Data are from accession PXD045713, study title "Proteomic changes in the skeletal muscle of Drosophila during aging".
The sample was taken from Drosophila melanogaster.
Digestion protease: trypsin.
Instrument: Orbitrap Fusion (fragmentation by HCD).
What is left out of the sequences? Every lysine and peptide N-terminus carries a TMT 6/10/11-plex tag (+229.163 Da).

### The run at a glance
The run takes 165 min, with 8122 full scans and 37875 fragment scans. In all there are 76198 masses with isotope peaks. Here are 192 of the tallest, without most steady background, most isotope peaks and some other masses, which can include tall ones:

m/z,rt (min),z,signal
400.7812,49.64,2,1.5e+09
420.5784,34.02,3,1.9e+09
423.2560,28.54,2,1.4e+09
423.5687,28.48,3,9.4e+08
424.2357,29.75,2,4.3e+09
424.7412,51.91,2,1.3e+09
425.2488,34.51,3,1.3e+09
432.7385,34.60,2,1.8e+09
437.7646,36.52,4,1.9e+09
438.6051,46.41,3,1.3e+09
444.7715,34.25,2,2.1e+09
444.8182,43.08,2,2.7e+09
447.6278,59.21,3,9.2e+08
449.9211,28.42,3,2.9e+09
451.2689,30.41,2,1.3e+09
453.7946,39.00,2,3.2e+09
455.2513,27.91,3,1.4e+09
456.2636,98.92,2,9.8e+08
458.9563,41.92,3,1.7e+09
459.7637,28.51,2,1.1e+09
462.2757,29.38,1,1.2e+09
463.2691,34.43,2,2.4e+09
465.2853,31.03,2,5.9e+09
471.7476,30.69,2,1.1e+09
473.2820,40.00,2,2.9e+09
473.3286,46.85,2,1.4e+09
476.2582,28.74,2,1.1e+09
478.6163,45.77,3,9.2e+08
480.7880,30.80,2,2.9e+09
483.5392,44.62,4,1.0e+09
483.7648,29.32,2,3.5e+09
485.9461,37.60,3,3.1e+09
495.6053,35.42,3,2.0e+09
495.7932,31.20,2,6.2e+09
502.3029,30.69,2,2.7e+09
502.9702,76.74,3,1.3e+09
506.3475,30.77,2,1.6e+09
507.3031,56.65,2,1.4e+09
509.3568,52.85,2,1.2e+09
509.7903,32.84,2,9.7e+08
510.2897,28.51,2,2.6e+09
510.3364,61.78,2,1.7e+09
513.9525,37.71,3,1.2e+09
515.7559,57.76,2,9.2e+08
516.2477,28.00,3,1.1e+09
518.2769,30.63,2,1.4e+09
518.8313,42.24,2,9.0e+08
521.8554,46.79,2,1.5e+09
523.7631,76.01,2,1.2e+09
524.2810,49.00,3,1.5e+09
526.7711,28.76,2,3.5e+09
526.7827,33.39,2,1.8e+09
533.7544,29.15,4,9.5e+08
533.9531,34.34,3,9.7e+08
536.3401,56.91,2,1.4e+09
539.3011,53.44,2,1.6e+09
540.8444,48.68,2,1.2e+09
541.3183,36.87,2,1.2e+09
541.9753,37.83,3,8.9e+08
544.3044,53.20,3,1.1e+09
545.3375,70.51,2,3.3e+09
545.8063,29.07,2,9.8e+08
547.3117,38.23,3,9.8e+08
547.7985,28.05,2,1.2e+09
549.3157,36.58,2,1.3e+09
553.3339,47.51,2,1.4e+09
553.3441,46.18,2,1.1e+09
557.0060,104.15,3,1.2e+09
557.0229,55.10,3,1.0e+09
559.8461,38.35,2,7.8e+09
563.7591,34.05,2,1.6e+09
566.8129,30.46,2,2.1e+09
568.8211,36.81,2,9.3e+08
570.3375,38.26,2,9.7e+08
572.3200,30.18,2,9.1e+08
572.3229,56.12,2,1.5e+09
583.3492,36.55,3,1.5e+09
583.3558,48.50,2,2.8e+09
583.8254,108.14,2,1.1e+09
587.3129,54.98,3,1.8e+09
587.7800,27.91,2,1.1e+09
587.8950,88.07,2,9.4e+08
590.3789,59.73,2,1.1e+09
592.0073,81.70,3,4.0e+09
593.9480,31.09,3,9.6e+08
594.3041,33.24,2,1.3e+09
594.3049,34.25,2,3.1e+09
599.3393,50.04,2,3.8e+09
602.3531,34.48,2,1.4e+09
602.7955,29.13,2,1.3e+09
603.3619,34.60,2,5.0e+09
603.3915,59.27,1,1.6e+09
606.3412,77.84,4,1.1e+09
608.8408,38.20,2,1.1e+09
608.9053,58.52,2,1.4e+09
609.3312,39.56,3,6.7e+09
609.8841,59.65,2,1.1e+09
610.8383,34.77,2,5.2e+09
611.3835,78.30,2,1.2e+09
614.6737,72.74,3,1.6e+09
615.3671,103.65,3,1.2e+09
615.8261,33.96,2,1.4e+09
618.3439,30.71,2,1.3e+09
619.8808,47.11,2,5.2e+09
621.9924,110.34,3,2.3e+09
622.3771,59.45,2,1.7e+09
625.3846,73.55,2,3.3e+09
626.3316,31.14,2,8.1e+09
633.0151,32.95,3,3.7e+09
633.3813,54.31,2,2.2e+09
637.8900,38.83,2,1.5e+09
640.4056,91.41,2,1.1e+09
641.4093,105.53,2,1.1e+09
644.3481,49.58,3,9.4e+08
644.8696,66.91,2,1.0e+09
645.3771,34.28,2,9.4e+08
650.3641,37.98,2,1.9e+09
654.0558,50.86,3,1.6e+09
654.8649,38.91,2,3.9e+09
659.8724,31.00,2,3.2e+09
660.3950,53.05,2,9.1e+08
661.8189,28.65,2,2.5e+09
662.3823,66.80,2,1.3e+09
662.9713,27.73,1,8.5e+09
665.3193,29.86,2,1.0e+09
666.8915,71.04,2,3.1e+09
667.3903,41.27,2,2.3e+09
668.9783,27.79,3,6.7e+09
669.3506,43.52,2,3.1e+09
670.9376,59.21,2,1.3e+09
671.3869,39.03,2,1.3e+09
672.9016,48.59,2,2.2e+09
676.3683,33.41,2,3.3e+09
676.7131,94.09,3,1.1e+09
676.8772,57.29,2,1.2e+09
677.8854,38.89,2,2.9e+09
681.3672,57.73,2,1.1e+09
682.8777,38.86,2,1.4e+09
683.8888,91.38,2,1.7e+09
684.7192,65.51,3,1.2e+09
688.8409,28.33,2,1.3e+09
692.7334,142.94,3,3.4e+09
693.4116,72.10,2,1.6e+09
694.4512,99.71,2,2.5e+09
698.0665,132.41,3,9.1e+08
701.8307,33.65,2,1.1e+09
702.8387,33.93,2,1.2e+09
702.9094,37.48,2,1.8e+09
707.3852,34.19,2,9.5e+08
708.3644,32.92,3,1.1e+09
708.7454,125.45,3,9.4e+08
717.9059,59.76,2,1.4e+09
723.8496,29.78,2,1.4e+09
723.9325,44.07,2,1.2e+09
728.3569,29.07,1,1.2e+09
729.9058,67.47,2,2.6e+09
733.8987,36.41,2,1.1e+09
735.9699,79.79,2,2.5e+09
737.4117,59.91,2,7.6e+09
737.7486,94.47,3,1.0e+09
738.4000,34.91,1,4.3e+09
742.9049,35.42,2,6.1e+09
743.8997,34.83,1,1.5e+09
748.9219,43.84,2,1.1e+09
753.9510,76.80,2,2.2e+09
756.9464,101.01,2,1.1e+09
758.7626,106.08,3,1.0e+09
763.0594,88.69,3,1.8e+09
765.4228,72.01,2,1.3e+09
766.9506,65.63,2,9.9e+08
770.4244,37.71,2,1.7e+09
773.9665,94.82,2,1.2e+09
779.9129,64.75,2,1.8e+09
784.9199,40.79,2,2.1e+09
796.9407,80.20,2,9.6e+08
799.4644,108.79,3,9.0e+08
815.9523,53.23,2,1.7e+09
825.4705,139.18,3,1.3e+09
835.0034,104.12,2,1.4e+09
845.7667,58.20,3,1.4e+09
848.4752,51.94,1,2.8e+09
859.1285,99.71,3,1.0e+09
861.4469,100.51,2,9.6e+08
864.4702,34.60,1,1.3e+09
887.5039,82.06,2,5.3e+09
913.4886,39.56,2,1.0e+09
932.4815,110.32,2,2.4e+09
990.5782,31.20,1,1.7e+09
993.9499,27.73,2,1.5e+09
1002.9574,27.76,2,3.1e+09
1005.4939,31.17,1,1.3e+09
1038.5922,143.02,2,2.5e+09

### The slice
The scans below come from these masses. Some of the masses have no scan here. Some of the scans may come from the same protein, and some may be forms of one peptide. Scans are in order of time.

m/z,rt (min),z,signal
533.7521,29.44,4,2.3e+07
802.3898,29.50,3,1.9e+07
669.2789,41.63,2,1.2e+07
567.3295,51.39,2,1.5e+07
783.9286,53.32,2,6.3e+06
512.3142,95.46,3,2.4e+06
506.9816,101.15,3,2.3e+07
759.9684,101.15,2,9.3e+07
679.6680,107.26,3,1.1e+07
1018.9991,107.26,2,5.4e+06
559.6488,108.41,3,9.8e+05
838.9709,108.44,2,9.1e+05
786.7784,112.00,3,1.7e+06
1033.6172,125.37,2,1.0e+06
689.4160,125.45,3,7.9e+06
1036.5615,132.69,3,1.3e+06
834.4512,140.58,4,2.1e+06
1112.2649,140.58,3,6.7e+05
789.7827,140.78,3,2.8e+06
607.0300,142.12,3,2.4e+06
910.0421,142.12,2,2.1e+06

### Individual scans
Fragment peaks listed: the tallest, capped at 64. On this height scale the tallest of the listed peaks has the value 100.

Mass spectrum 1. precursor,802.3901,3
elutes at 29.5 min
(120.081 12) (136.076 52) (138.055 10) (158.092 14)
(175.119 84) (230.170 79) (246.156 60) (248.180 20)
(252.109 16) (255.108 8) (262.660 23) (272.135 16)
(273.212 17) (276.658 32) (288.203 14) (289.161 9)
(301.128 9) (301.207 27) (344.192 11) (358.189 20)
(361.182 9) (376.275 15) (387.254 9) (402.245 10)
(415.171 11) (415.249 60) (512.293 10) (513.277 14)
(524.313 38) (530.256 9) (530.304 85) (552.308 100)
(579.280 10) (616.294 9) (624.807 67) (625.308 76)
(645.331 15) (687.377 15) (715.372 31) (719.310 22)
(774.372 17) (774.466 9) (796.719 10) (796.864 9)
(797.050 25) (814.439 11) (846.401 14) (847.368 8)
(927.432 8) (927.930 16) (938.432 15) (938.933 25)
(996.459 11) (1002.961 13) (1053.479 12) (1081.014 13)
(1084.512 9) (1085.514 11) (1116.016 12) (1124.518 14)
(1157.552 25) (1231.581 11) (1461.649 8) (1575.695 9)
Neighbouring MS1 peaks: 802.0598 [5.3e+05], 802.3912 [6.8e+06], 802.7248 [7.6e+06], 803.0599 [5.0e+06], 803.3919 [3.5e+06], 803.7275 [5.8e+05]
Peak labels:
175.119	y1+
289.161	y2+
402.245	y3+
530.304	y4+
645.331	y5+
774.372	y6+
624.807	y10++
927.432	y16++
301.207	b1+
415.249	b2+
552.308	b3+
276.658	b3++
715.372	b4+
358.189	b4++
814.439	b5+
1157.552	b9+
579.280	b9++
938.432	b15++
1116.016	b18++
158.092	y1-NH3+
272.135	y2-NH3+
512.293	y4-H2O+
513.277	y4-NH3+
1084.512	y9-NH3+
1231.581	y10-NH3+
616.294	y10-NH3++
273.212	a1+
387.254	a2+
524.313	a3+
687.377	a4+
796.719	prec-NH3+++
252.109	int. NH
301.128	int. HY
415.171	int. NHY
120.081	F immonium
136.076	Y immonium
230.170	whole tag
625.308	y10++ isotope
797.050	prec-NH3+++ isotope
927.930	y16++ isotope
938.933	b15++ isotope
1085.514	y9-NH3+ isotope
Best match: ANHYVNGGDFGNREDQINR
Confidence: 0.99
Next best: none
From: Large ribosomal subunit protein uL30 (RpL7, P32100)

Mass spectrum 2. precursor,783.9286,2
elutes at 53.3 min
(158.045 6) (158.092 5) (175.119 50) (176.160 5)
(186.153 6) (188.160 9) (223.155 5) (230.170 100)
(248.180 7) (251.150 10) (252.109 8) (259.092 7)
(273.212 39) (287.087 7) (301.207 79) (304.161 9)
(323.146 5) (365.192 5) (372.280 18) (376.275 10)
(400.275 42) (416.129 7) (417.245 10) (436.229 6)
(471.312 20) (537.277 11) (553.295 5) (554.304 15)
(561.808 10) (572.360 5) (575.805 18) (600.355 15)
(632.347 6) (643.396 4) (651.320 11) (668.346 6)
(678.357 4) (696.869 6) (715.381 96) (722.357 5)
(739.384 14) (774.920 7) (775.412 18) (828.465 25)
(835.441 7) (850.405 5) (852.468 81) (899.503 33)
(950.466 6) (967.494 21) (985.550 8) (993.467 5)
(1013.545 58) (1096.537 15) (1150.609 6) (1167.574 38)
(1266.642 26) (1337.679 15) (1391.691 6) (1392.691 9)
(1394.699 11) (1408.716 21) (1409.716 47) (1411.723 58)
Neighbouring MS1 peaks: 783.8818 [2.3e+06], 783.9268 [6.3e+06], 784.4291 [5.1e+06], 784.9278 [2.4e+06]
Peak labels:
175.119	y1+
304.161	y2+
417.245	y3+
554.304	y4+
668.346	y5+
739.384	y6+
852.468	y7+
967.494	y8+
1096.537	y9+
1167.574	y10+
1266.642	y11+
301.207	b1+
400.275	b2+
471.312	b3+
600.355	b4+
715.381	b5+
828.465	b6+
899.503	b7+
1013.545	b8+
1150.609	b9+
575.805	b9++
632.347	b10++
696.869	b11++
158.092	y1-NH3+
537.277	y4-NH3+
651.320	y5-NH3+
722.357	y6-NH3+
835.441	y7-NH3+
950.466	y8-NH3+
273.212	a1+
372.280	a2+
572.360	a4+
985.550	a8+
774.920	prec-H2O++
775.412	prec-NH3++
223.155	int. HL-CO
251.150	int. HL
252.109	int. NH
323.146	int. ANH
365.192	int. NHL
436.229	int. IANH
230.170	whole tag
Best match: AVAEDIANHLER
Confidence: 0.99
Next best: none
From: MIP04810p (CG14523-RA, C1C550)

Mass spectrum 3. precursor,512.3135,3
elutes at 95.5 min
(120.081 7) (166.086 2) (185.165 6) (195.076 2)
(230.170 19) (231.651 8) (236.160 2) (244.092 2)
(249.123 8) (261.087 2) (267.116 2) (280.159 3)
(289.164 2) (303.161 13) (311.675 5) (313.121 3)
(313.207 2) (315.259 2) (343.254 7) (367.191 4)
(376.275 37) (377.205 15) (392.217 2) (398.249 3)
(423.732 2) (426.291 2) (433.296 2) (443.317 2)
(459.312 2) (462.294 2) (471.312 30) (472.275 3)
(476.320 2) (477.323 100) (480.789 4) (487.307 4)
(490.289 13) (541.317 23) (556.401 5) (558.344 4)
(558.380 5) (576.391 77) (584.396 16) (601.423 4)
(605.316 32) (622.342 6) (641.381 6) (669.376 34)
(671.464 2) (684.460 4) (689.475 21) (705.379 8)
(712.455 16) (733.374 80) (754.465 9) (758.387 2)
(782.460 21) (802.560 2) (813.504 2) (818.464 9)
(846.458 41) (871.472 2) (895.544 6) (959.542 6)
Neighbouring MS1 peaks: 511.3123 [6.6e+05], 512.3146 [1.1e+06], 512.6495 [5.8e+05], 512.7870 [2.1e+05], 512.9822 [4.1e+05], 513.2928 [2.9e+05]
Peak labels:
376.275	y1+
477.323	y2+
576.391	y3+
689.475	y4+
802.560	y5+
377.205	b1+
490.289	b2+
605.316	b3+
733.374	b4+
846.458	b5+
959.542	b6+
459.312	y2-H2O+
558.380	y3-H2O+
671.464	y4-H2O+
426.291	b2-CH4SO+
472.275	b2-H2O+
541.317	b3-CH4SO+
669.376	b4-CH4SO+
782.460	b5-CH4SO+
895.544	b6-CH4SO+
462.294	a2+
705.379	a4+
818.464	a5+
244.092	int. DQ
230.170	whole tag
Best match: M(+15.99)IDQLLVTK
Confidence: 0.99
Next best: none
From: Succinate--CoA ligase [ADP-forming] subunit beta, mitochondrial (ScsbetaA, Q95U38)

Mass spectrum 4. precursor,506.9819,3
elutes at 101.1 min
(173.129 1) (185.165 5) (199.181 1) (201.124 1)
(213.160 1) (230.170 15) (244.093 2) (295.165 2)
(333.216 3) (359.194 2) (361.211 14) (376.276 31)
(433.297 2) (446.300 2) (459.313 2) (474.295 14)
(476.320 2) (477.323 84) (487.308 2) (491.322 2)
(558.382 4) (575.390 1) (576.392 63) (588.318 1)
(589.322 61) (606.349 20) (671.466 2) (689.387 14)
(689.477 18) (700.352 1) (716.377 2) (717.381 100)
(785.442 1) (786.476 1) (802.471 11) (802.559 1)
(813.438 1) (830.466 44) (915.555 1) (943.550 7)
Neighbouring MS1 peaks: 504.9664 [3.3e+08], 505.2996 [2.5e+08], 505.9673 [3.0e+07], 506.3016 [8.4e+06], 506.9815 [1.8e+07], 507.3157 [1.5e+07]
Relative to scan 3, the neutral mass is about 15.99 Da lighter. Shared peaks include that scan's y1+, y2+, y3+, y4+ and y5+. Shifted by that mass: scan 3's b1+ to 361.211, b2+ to 474.295, b3+ to 589.322, b4+ to 717.381, b5+ to 830.466.
Peak labels:
376.276	y1+
477.323	y2+
576.392	y3+
689.477	y4+
802.559	y5+
361.211	b1+
474.295	b2+
589.322	b3+
717.381	b4+
830.466	b5+
943.550	b6+
459.313	y2-H2O+
558.382	y3-H2O+
671.466	y4-H2O+
700.352	b4-NH3+
813.438	b5-NH3+
333.216	a1+
446.300	a2+
689.387	a4+
802.471	a5+
915.555	a6+
173.129	int. VT-CO
185.165	int. LV-CO
201.124	int. VT
213.160	int. LV
244.093	int. DQ
230.170	whole tag
Best match: MIDQLLVTK
Confidence: 0.99
Next best: none
From: Succinate--CoA ligase [ADP-forming] subunit beta, mitochondrial (ScsbetaA, Q95U38)

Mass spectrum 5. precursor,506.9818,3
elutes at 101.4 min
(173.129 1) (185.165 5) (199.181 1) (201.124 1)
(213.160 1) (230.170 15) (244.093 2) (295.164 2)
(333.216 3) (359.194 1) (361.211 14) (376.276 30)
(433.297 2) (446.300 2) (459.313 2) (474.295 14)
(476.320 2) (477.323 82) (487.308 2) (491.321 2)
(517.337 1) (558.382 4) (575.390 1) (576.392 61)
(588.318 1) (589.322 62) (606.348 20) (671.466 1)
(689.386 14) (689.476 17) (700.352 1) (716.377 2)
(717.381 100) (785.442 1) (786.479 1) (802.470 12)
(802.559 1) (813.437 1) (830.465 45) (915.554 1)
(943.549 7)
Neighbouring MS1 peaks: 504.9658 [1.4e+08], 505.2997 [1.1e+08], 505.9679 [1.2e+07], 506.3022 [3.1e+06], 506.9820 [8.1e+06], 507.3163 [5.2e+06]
Same precursor as scan 4 and at about the same time. The peaks in common include that scan's b4+, b5+, b6+, y1+, y2+, y3+, y4+ and y5+.
Peak labels:
376.276	y1+
477.323	y2+
576.392	y3+
689.476	y4+
802.559	y5+
361.211	b1+
474.295	b2+
589.322	b3+
717.381	b4+
830.465	b5+
943.549	b6+
459.313	y2-H2O+
558.382	y3-H2O+
671.466	y4-H2O+
700.352	b4-NH3+
813.437	b5-NH3+
333.216	a1+
446.300	a2+
689.386	a4+
802.470	a5+
915.554	a6+
173.129	int. VT-CO
185.165	int. LV-CO
201.124	int. VT
213.160	int. LV
244.093	int. DQ
230.170	whole tag
Best match: MIDQLLVTK
Confidence: 0.99
Next best: none
From: Succinate--CoA ligase [ADP-forming] subunit beta, mitochondrial (ScsbetaA, Q95U38)

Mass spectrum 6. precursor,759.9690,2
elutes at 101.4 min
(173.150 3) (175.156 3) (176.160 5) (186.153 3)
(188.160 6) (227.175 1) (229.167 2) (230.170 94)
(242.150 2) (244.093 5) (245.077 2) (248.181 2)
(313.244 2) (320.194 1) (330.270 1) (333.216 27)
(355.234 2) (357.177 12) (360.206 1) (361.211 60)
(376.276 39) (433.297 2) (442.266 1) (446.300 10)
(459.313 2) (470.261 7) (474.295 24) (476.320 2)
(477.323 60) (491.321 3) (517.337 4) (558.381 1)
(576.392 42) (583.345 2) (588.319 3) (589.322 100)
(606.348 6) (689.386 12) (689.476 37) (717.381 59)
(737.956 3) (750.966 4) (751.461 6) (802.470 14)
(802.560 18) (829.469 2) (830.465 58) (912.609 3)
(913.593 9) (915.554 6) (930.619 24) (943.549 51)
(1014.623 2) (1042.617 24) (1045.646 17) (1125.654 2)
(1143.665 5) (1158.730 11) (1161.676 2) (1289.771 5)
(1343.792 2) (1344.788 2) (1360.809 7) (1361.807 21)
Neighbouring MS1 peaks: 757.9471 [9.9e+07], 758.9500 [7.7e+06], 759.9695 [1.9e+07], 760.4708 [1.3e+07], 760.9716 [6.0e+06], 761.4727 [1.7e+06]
The same neutral mass as scan 5, in a different charge state and at about the same time. The peaks in common include scan 5's b4+, b5+, b6+, y1+, y2+, y3+, y4+ and y5+.
Peak labels:
376.276	y1+
477.323	y2+
576.392	y3+
689.476	y4+
802.560	y5+
930.619	y6+
1045.646	y7+
1158.730	y8+
361.211	b1+
474.295	b2+
589.322	b3+
717.381	b4+
830.465	b5+
943.549	b6+
1042.617	b7+
1143.665	b8+
459.313	y2-H2O+
558.381	y3-H2O+
912.609	y6-H2O+
913.593	y6-NH3+
1125.654	b8-H2O+
333.216	a1+
446.300	a2+
689.386	a4+
802.470	a5+
915.554	a6+
1014.623	a7+
750.966	prec-H2O++
751.461	prec-NH3++
227.175	int. LL
242.150	int. QL
244.093	int. DQ
355.234	int. QLL
357.177	int. IDQ
470.261	int. IDQL
230.170	whole tag
Best match: MIDQLLVTK
Confidence: 0.99
Next best: none
From: Succinate--CoA ligase [ADP-forming] subunit beta, mitochondrial (ScsbetaA, Q95U38)

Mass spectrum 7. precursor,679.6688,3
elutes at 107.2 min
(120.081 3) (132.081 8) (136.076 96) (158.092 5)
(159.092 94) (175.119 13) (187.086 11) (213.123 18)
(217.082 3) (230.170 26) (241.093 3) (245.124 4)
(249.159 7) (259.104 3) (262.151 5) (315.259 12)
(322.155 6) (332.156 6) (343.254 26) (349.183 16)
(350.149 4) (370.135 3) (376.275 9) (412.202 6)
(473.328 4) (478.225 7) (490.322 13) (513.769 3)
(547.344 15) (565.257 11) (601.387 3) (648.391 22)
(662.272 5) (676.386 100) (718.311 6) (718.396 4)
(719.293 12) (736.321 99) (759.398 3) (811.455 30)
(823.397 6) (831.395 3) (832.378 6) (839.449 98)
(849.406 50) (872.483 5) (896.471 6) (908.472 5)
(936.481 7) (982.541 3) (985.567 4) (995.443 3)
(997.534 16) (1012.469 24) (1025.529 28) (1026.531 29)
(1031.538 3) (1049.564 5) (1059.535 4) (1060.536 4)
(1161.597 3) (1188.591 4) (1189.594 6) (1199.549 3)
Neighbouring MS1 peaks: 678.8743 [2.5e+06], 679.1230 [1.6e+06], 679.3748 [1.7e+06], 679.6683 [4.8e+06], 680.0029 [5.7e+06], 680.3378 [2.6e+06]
Peak labels:
175.119	y1+
262.151	y2+
349.183	y3+
478.225	y4+
565.257	y5+
736.321	y7+
849.406	y8+
1012.469	y9+
343.254	b1+
490.322	b2+
547.344	b3+
676.386	b4+
839.449	b5+
1025.529	b6+
1188.591	b7+
158.092	y1-NH3+
245.124	y2-NH3+
332.156	y3-NH3+
662.272	y6-NH3+
718.311	y7-H2O+
719.293	y7-NH3+
831.395	y8-H2O+
832.378	y8-NH3+
995.443	y9-NH3+
315.259	a1+
648.391	a4+
811.455	a5+
997.534	a6+
217.082	int. SE
241.093	int. GNS-H2O
259.104	int. GNS
322.155	int. YW-CO
350.149	int. YW
120.081	F immonium
136.076	Y immonium
159.092	W immonium
230.170	whole tag
1026.531	b6+ isotope
Best match: IFGEYWYLGNSESSR
Confidence: 0.99
Next best: none
From: GM01519p (Pld3, Q9VIF2)

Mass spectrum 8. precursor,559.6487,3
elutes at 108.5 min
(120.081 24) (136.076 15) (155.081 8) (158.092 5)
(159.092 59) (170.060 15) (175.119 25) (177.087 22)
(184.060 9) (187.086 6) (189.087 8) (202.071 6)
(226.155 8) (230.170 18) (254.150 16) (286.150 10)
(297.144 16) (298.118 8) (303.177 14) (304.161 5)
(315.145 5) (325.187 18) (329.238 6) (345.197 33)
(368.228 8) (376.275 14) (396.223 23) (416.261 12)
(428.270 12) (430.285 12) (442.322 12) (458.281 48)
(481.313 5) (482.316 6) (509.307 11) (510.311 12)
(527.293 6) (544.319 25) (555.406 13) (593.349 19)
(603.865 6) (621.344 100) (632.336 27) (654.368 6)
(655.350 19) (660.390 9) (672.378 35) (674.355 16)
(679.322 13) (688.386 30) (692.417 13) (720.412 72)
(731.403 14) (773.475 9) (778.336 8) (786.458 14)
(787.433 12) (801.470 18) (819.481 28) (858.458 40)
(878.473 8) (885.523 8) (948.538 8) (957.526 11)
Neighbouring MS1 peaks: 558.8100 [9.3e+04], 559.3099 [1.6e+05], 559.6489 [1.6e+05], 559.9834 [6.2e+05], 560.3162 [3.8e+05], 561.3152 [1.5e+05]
Peak labels:
175.119	y1+
303.177	y2+
416.261	y3+
544.319	y4+
672.378	y5+
858.458	y6+
957.526	y7+
345.197	b1+
458.281	b2+
621.344	b3+
720.412	b4+
819.481	b5+
158.092	y1-NH3+
286.150	y2-NH3+
527.293	y4-NH3+
655.350	y5-NH3+
801.470	b5-H2O+
430.285	a2+
593.349	a3+
692.417	a4+
315.145	int. WQ
136.076	Y immonium
159.092	W immonium
230.170	whole tag
Best match: DIYVVWQQLQR
Confidence: 0.99
Next best: none
From: MIP04810p (CG14523-RA, C1C550)

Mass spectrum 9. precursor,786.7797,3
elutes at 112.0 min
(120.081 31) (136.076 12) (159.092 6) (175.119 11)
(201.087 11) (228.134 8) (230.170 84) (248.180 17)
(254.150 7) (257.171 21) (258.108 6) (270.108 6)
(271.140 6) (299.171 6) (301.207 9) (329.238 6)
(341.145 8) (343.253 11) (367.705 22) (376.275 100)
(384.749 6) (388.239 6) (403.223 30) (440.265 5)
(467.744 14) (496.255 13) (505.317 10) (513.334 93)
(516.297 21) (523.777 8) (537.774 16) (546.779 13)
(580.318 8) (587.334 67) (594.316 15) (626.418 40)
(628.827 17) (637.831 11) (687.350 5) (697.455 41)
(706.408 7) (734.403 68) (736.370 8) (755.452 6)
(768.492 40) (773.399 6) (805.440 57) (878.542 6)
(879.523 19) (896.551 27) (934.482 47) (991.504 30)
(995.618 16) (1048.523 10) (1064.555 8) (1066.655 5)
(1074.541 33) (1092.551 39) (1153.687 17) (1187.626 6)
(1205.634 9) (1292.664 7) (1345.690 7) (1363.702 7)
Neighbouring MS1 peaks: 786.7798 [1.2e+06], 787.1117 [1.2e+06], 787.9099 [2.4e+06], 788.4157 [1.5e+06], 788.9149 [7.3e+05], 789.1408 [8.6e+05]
Peak labels:
376.275	y1+
513.334	y2+
257.171	y2++
626.418	y3+
697.455	y4+
768.492	y5+
384.749	y5++
896.551	y6+
995.618	y7+
1066.655	y8+
1153.687	y9+
301.207	b1+
388.239	b2+
516.297	b3+
587.334	b4+
734.403	b5+
805.440	b6+
934.482	b7+
991.504	b8+
1092.551	b9+
1205.634	b10+
1292.664	b11+
1363.702	b12+
879.523	y6-NH3+
440.265	y6-NH3++
1074.541	b9-H2O+
1187.626	b10-H2O+
1345.690	b12-H2O+
706.408	a5+
1064.555	a9+
201.087	int. AE
228.134	int. VQ
258.108	int. AEG
271.140	int. QAA
299.171	int. AVQ
120.081	F immonium
230.170	whole tag
Best match: ASQAFAEGTISAVQAALHK
Confidence: 0.99
Next best: none
From: Rootletin, isoform D (Root, Q9VCD1)

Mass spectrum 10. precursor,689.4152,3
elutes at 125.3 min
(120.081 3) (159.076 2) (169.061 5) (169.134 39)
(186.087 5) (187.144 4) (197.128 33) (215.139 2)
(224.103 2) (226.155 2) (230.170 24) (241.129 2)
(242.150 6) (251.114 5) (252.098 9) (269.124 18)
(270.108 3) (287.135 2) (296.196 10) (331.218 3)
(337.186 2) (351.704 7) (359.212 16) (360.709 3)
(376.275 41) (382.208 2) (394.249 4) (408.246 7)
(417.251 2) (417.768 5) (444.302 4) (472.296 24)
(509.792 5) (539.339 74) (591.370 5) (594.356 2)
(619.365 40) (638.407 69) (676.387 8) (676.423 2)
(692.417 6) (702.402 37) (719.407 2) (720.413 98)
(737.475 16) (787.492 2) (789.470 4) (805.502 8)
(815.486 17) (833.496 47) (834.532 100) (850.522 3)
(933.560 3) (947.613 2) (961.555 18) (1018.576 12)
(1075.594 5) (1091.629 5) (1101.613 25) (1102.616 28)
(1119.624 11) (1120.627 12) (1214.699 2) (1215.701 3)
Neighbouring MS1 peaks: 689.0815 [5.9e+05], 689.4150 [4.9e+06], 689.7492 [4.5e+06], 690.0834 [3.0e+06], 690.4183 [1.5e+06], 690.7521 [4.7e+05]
Peak labels:
376.275	y1+
539.339	y2+
638.407	y3+
737.475	y4+
834.532	y5+
417.768	y5++
947.613	y6+
359.212	b1+
472.296	b2+
619.365	b3+
720.413	b4+
833.496	b5+
961.555	b6+
1018.576	b7+
1119.624	b8+
702.402	b4-H2O+
815.486	b5-H2O+
1101.613	b8-H2O+
1214.699	b9-H2O+
331.218	a1+
444.302	a2+
591.370	a3+
692.417	a4+
805.502	a5+
933.560	a6+
1091.629	a8+
159.076	int. GT
169.134	int. PV-CO
186.087	int. QG
187.144	int. TI-CO
197.128	int. PV
215.139	int. TI
242.150	int. IQ
269.124	int. QGT-H2O
287.135	int. QGT
296.196	int. PVV
120.081	F immonium
230.170	whole tag
1102.616	b8-H2O+ isotope
1120.627	b8+ isotope
Best match: ELFTIQGTIPVVYK
Confidence: 0.99
Next best: none
From: Tumor suppressor protein 101 (TSG101, Q9VVA7)

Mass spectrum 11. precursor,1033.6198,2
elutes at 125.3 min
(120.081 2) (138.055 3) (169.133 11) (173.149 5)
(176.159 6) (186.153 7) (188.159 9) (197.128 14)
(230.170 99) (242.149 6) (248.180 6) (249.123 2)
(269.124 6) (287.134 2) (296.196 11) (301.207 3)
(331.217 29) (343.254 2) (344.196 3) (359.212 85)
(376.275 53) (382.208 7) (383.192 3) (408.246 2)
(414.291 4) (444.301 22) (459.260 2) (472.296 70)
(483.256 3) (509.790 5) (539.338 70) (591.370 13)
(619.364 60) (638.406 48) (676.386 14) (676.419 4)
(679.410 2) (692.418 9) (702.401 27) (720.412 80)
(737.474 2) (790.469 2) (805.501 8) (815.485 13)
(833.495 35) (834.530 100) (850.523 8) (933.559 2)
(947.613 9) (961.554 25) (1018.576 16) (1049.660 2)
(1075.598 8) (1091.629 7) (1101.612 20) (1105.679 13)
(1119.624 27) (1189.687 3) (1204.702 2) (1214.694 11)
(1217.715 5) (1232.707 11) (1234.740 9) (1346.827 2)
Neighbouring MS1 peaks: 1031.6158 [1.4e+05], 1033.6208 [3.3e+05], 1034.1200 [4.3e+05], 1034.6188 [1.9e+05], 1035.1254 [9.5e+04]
Same neutral mass as scan 10, in a different charge state and at about the same time. Shared peaks include that scan's b7+, b8+, y1+, y2+, y3+, y4+, y5+ and y6+.
Peak labels:
376.275	y1+
539.338	y2+
638.406	y3+
737.474	y4+
834.530	y5+
947.613	y6+
1105.679	y8+
1346.827	y10+
359.212	b1+
472.296	b2+
619.364	b3+
720.412	b4+
833.495	b5+
961.554	b6+
1018.576	b7+
1119.624	b8+
1232.707	b9+
702.401	b4-H2O+
815.485	b5-H2O+
1101.612	b8-H2O+
1214.694	b9-H2O+
331.217	a1+
444.301	a2+
591.370	a3+
692.418	a4+
805.501	a5+
933.559	a6+
1091.629	a8+
169.133	int. PV-CO
197.128	int. PV
242.149	int. IQ
249.123	int. FT
269.124	int. QGT-H2O
287.134	int. QGT
296.196	int. PVV
459.260	int. PVVY
120.081	F immonium
230.170	whole tag
Best match: ELFTIQGTIPVVYK
Confidence: 0.99
Next best: none
From: Tumor suppressor protein 101 (TSG101, Q9VVA7)

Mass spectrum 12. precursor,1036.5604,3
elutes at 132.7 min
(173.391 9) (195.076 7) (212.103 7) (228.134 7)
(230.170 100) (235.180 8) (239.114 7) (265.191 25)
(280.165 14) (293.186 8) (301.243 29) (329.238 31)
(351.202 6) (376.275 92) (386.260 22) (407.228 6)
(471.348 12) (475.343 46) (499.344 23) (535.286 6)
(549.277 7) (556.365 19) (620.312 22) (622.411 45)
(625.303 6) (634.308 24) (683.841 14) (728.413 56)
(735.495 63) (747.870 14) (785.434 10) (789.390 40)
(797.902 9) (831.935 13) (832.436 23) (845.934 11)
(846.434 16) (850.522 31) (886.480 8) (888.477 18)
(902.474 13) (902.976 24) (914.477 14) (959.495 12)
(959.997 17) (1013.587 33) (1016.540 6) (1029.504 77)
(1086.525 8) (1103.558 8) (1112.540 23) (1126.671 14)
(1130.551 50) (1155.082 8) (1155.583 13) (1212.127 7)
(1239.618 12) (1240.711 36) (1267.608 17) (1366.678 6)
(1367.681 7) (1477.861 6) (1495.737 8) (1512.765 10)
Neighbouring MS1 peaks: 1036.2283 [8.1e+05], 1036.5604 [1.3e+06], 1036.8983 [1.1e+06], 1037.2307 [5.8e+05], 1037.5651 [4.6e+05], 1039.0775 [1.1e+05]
Peak labels:
376.275	y1+
475.343	y2+
622.411	y3+
735.495	y4+
850.522	y5+
1013.587	y6+
1126.671	y7+
1240.711	y8+
329.238	b1+
386.260	b2+
499.344	b3+
556.365	b4+
728.413	b6+
785.434	b7+
914.477	b8+
1029.504	b9+
1130.551	b10+
1267.608	b11+
634.308	b11++
1366.678	b12+
683.841	b12++
747.870	b13++
1239.618	y19-NH3++
1112.540	b10-H2O+
625.303	b11-H2O++
301.243	a1+
471.348	a3+
886.480	a8+
228.134	int. VQ
239.114	int. TH
230.170	whole tag
1367.681	b12+ isotope
Best match: VGLGGDGEDTHVQM(+15.99)LLNLYDLFVK
Confidence: 0.90
Next best: none
From: Succinate--CoA ligase [ADP-forming] subunit beta, mitochondrial (ScsbetaA, Q95U38)

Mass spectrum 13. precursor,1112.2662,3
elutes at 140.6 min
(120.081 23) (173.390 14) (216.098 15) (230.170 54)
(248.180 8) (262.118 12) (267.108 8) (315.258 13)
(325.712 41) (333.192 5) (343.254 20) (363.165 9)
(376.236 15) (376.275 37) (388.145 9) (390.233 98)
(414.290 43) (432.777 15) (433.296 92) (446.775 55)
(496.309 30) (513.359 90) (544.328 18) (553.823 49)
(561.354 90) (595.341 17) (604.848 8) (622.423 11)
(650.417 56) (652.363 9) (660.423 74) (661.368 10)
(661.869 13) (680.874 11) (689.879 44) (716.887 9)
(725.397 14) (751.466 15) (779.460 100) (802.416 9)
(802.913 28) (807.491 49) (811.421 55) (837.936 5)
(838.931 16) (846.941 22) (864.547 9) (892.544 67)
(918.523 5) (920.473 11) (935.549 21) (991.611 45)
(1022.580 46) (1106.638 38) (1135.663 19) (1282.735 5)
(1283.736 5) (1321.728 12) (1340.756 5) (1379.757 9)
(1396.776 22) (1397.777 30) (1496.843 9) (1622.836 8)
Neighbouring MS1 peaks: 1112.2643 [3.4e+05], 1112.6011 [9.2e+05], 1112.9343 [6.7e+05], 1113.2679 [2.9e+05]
Peak labels:
376.275	y1+
433.296	y2+
561.354	y3+
660.423	y4+
807.491	y5+
935.549	y6+
1022.580	y7+
1135.663	y8+
1282.735	y9+
1396.776	y11+
343.254	b1+
414.290	b2+
513.359	b3+
650.417	b4+
325.712	b4++
779.460	b5+
390.233	b5++
892.544	b6+
446.775	b6++
991.611	b7+
496.309	b7++
1106.638	b8+
553.823	b8++
1321.728	b10+
661.368	b10++
689.879	b11++
725.397	b12++
811.421	b14++
846.941	b15++
920.473	b16++
544.328	y3-NH3+
918.523	y6-NH3+
661.869	y10-NH3++
1379.757	y11-NH3+
595.341	b9-H2O++
652.363	b10-H2O++
680.874	b11-H2O++
716.887	b12-NH3++
802.416	b14-H2O++
802.913	b14-NH3++
837.936	b15-H2O++
315.258	a1+
622.423	a4+
751.466	a5+
864.547	a6+
216.098	int. TN
262.118	int. GGF
267.108	int. HE
363.165	int. SQF
388.145	int. DTNG
120.081	F immonium
230.170	whole tag
1283.736	y9+ isotope
1397.777	y11+ isotope
Best match: LAVHEIVDTNGAGDAFVGGFLSQFVQGK
Confidence: 0.99
Next best: none
From: Adenosine kinase (Adk2, Q86NZ5)

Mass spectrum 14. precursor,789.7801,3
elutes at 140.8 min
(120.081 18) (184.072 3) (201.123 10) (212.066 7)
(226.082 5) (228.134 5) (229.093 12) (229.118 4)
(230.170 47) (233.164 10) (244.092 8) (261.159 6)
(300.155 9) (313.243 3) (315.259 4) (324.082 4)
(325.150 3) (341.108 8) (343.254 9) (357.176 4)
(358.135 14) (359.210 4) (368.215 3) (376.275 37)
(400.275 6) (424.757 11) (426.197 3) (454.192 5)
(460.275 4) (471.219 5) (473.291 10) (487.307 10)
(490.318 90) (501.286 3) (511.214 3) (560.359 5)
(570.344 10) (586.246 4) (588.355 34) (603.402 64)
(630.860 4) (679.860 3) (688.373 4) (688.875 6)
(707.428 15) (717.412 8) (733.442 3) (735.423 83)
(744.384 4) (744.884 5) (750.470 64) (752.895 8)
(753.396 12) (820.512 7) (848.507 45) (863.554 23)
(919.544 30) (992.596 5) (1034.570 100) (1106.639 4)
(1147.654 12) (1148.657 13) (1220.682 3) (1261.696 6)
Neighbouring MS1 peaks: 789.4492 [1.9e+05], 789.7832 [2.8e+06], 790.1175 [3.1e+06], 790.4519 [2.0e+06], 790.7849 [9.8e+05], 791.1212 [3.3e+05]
Peak labels:
376.275	y1+
490.318	y2+
603.402	y3+
750.470	y4+
863.554	y5+
992.596	y6+
1106.639	y7+
1220.682	y8+
343.254	b1+
400.275	b2+
487.307	b3+
588.355	b4+
735.423	b5+
848.507	b6+
919.544	b7+
1034.570	b8+
1147.654	b9+
1261.696	b10+
473.291	y2-NH3+
733.442	y4-NH3+
570.344	b4-H2O+
717.412	b5-H2O+
315.259	a1+
560.359	a4+
707.428	a5+
820.512	a6+
201.123	int. DI-CO
226.082	int. NE-H2O
228.134	int. IN
229.093	int. NN
229.118	int. DI
233.164	int. FL-CO
244.092	int. NE
261.159	int. FL
300.155	int. LAD
357.176	int. NEL
358.135	int. NNE
471.219	int. INNE
120.081	F immonium
230.170	whole tag
1148.657	b9+ isotope
Best match: LGSTFLADINNELFINK
Confidence: 0.99
Next best: none
From: Palmitoyl-protein thioesterase 1 (Ppt1, Q9W3C7)

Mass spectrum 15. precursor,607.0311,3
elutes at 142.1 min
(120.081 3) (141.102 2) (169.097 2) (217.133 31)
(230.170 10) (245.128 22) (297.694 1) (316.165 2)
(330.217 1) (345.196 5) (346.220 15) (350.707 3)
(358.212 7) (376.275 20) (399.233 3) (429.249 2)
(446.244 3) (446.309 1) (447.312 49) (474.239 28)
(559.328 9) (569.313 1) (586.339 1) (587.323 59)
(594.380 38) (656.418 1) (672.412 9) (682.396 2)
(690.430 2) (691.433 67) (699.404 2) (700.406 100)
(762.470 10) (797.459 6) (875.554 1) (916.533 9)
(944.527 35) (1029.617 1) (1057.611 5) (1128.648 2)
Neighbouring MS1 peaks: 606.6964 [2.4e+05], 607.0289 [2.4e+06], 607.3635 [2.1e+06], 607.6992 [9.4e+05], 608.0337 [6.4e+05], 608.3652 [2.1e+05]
Peak labels:
376.275	y1+
447.312	y2+
594.380	y3+
297.694	y3++
691.433	y4+
346.220	y4++
762.470	y5+
875.554	y6+
345.196	b1+
474.239	b2+
587.323	b3+
700.406	b4+
797.459	b5+
944.527	b6+
1057.611	b7+
1128.648	b8+
569.313	b3-H2O+
682.396	b4-H2O+
446.244	a2+
559.328	a3+
672.412	a4+
916.533	a6+
1029.617	a7+
141.102	int. AP-CO
169.097	int. AP
217.133	int. PF-CO
245.128	int. PF
316.165	int. APF
358.212	int. IPF
429.249	int. PFLA
120.081	F immonium
230.170	whole tag
Best match: DEIIPFLAPFAK
Confidence: 0.99
Next best: none
From: Kazachoc, isoform G (kcc, A0A0B4LGD3)

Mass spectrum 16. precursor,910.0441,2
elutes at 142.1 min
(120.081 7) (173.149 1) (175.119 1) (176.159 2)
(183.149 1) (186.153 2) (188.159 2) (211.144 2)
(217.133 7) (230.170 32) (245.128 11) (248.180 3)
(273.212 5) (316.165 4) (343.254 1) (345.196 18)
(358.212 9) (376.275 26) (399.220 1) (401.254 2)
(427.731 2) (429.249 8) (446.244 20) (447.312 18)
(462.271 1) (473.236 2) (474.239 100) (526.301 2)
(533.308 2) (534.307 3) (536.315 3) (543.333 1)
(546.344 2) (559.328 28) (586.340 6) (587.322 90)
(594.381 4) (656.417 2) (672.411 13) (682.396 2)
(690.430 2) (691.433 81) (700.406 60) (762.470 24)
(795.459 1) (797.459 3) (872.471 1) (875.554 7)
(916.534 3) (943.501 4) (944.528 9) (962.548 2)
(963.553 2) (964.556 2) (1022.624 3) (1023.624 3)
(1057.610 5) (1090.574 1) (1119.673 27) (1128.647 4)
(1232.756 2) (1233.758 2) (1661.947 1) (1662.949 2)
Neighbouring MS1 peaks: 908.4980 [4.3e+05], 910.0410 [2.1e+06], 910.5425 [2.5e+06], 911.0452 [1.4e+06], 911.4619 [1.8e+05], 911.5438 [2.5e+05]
The same neutral mass as scan 15, at another charge and at about the same time. Shared peaks include scan 15's b7+, b8+, y1+, y2+, y3+, y4+, y5+ and y6+.
Peak labels:
376.275	y1+
447.312	y2+
594.381	y3+
691.433	y4+
762.470	y5+
875.554	y6+
1022.624	y7+
1119.673	y8+
1232.756	y9+
345.196	b1+
474.239	b2+
587.322	b3+
700.406	b4+
797.459	b5+
944.528	b6+
1057.610	b7+
1128.647	b8+
682.396	b4-H2O+
446.244	a2+
559.328	a3+
672.411	a4+
916.534	a6+
183.149	int. IP-CO
211.144	int. IP
217.133	int. PF-CO
245.128	int. PF
316.165	int. APF
358.212	int. IPF
429.249	int. PFLA
526.301	int. PFLAP
120.081	F immonium
230.170	whole tag
1023.624	y7+ isotope
1233.758	y9+ isotope
Best match: DEIIPFLAPFAK
Confidence: 0.99
Next best: none
From: Kazachoc, isoform G (kcc, A0A0B4LGD3)

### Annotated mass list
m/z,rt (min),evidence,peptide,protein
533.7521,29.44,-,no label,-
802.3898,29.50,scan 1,ANHYVNGGDFGNREDQINR,RpL7
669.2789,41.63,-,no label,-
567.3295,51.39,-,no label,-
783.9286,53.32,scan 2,AVAEDIANHLER,MIP04810p (C1C550)
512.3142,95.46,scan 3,M(+15.99)IDQLLVTK,ScsbetaA
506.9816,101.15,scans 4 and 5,MIDQLLVTK,ScsbetaA
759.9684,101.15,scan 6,MIDQLLVTK,ScsbetaA
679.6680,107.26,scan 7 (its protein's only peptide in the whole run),IFGEYWYLGNSESSR,Pld3 (rests on one peptide)
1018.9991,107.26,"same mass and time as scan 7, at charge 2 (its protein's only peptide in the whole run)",IFGEYWYLGNSESSR,Pld3 (rests on one peptide)
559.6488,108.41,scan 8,DIYVVWQQLQR,MIP04810p (C1C550)
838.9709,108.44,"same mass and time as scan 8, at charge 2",DIYVVWQQLQR,MIP04810p (C1C550)
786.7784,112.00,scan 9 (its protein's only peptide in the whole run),ASQAFAEGTISAVQAALHK,Root (rests on one peptide)
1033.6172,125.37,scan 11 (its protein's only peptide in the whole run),ELFTIQGTIPVVYK,TSG101 (rests on one peptide)
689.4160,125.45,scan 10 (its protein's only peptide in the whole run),ELFTIQGTIPVVYK,TSG101 (rests on one peptide)
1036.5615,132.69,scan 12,VGLGGDGEDTHVQM(+15.99)LLNLYDLFVK,ScsbetaA
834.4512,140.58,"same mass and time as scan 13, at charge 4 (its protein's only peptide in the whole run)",LAVHEIVDTNGAGDAFVGGFLSQFVQGK,Adk2 (rests on one peptide)
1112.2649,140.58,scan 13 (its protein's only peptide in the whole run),LAVHEIVDTNGAGDAFVGGFLSQFVQGK,Adk2 (rests on one peptide)
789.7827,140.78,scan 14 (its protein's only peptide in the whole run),LGSTFLADINNELFINK,Ppt1 (rests on one peptide)
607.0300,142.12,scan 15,DEIIPFLAPFAK,kcc
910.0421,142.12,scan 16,DEIIPFLAPFAK,kcc

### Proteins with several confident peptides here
- Scans 2 and 8: 2 peptides of MIP04810p (CG14523-RA, C1C550). These scans cover residues 230-241 and 386-396 of its 675 residues.
- Scans 3, 4, 5, 6 and 12: 2 peptides of Succinate--CoA ligase [ADP-forming] subunit beta, mitochondrial (ScsbetaA, Q95U38). These scans cover residues 120-128 and 211-234 of its 503 residues.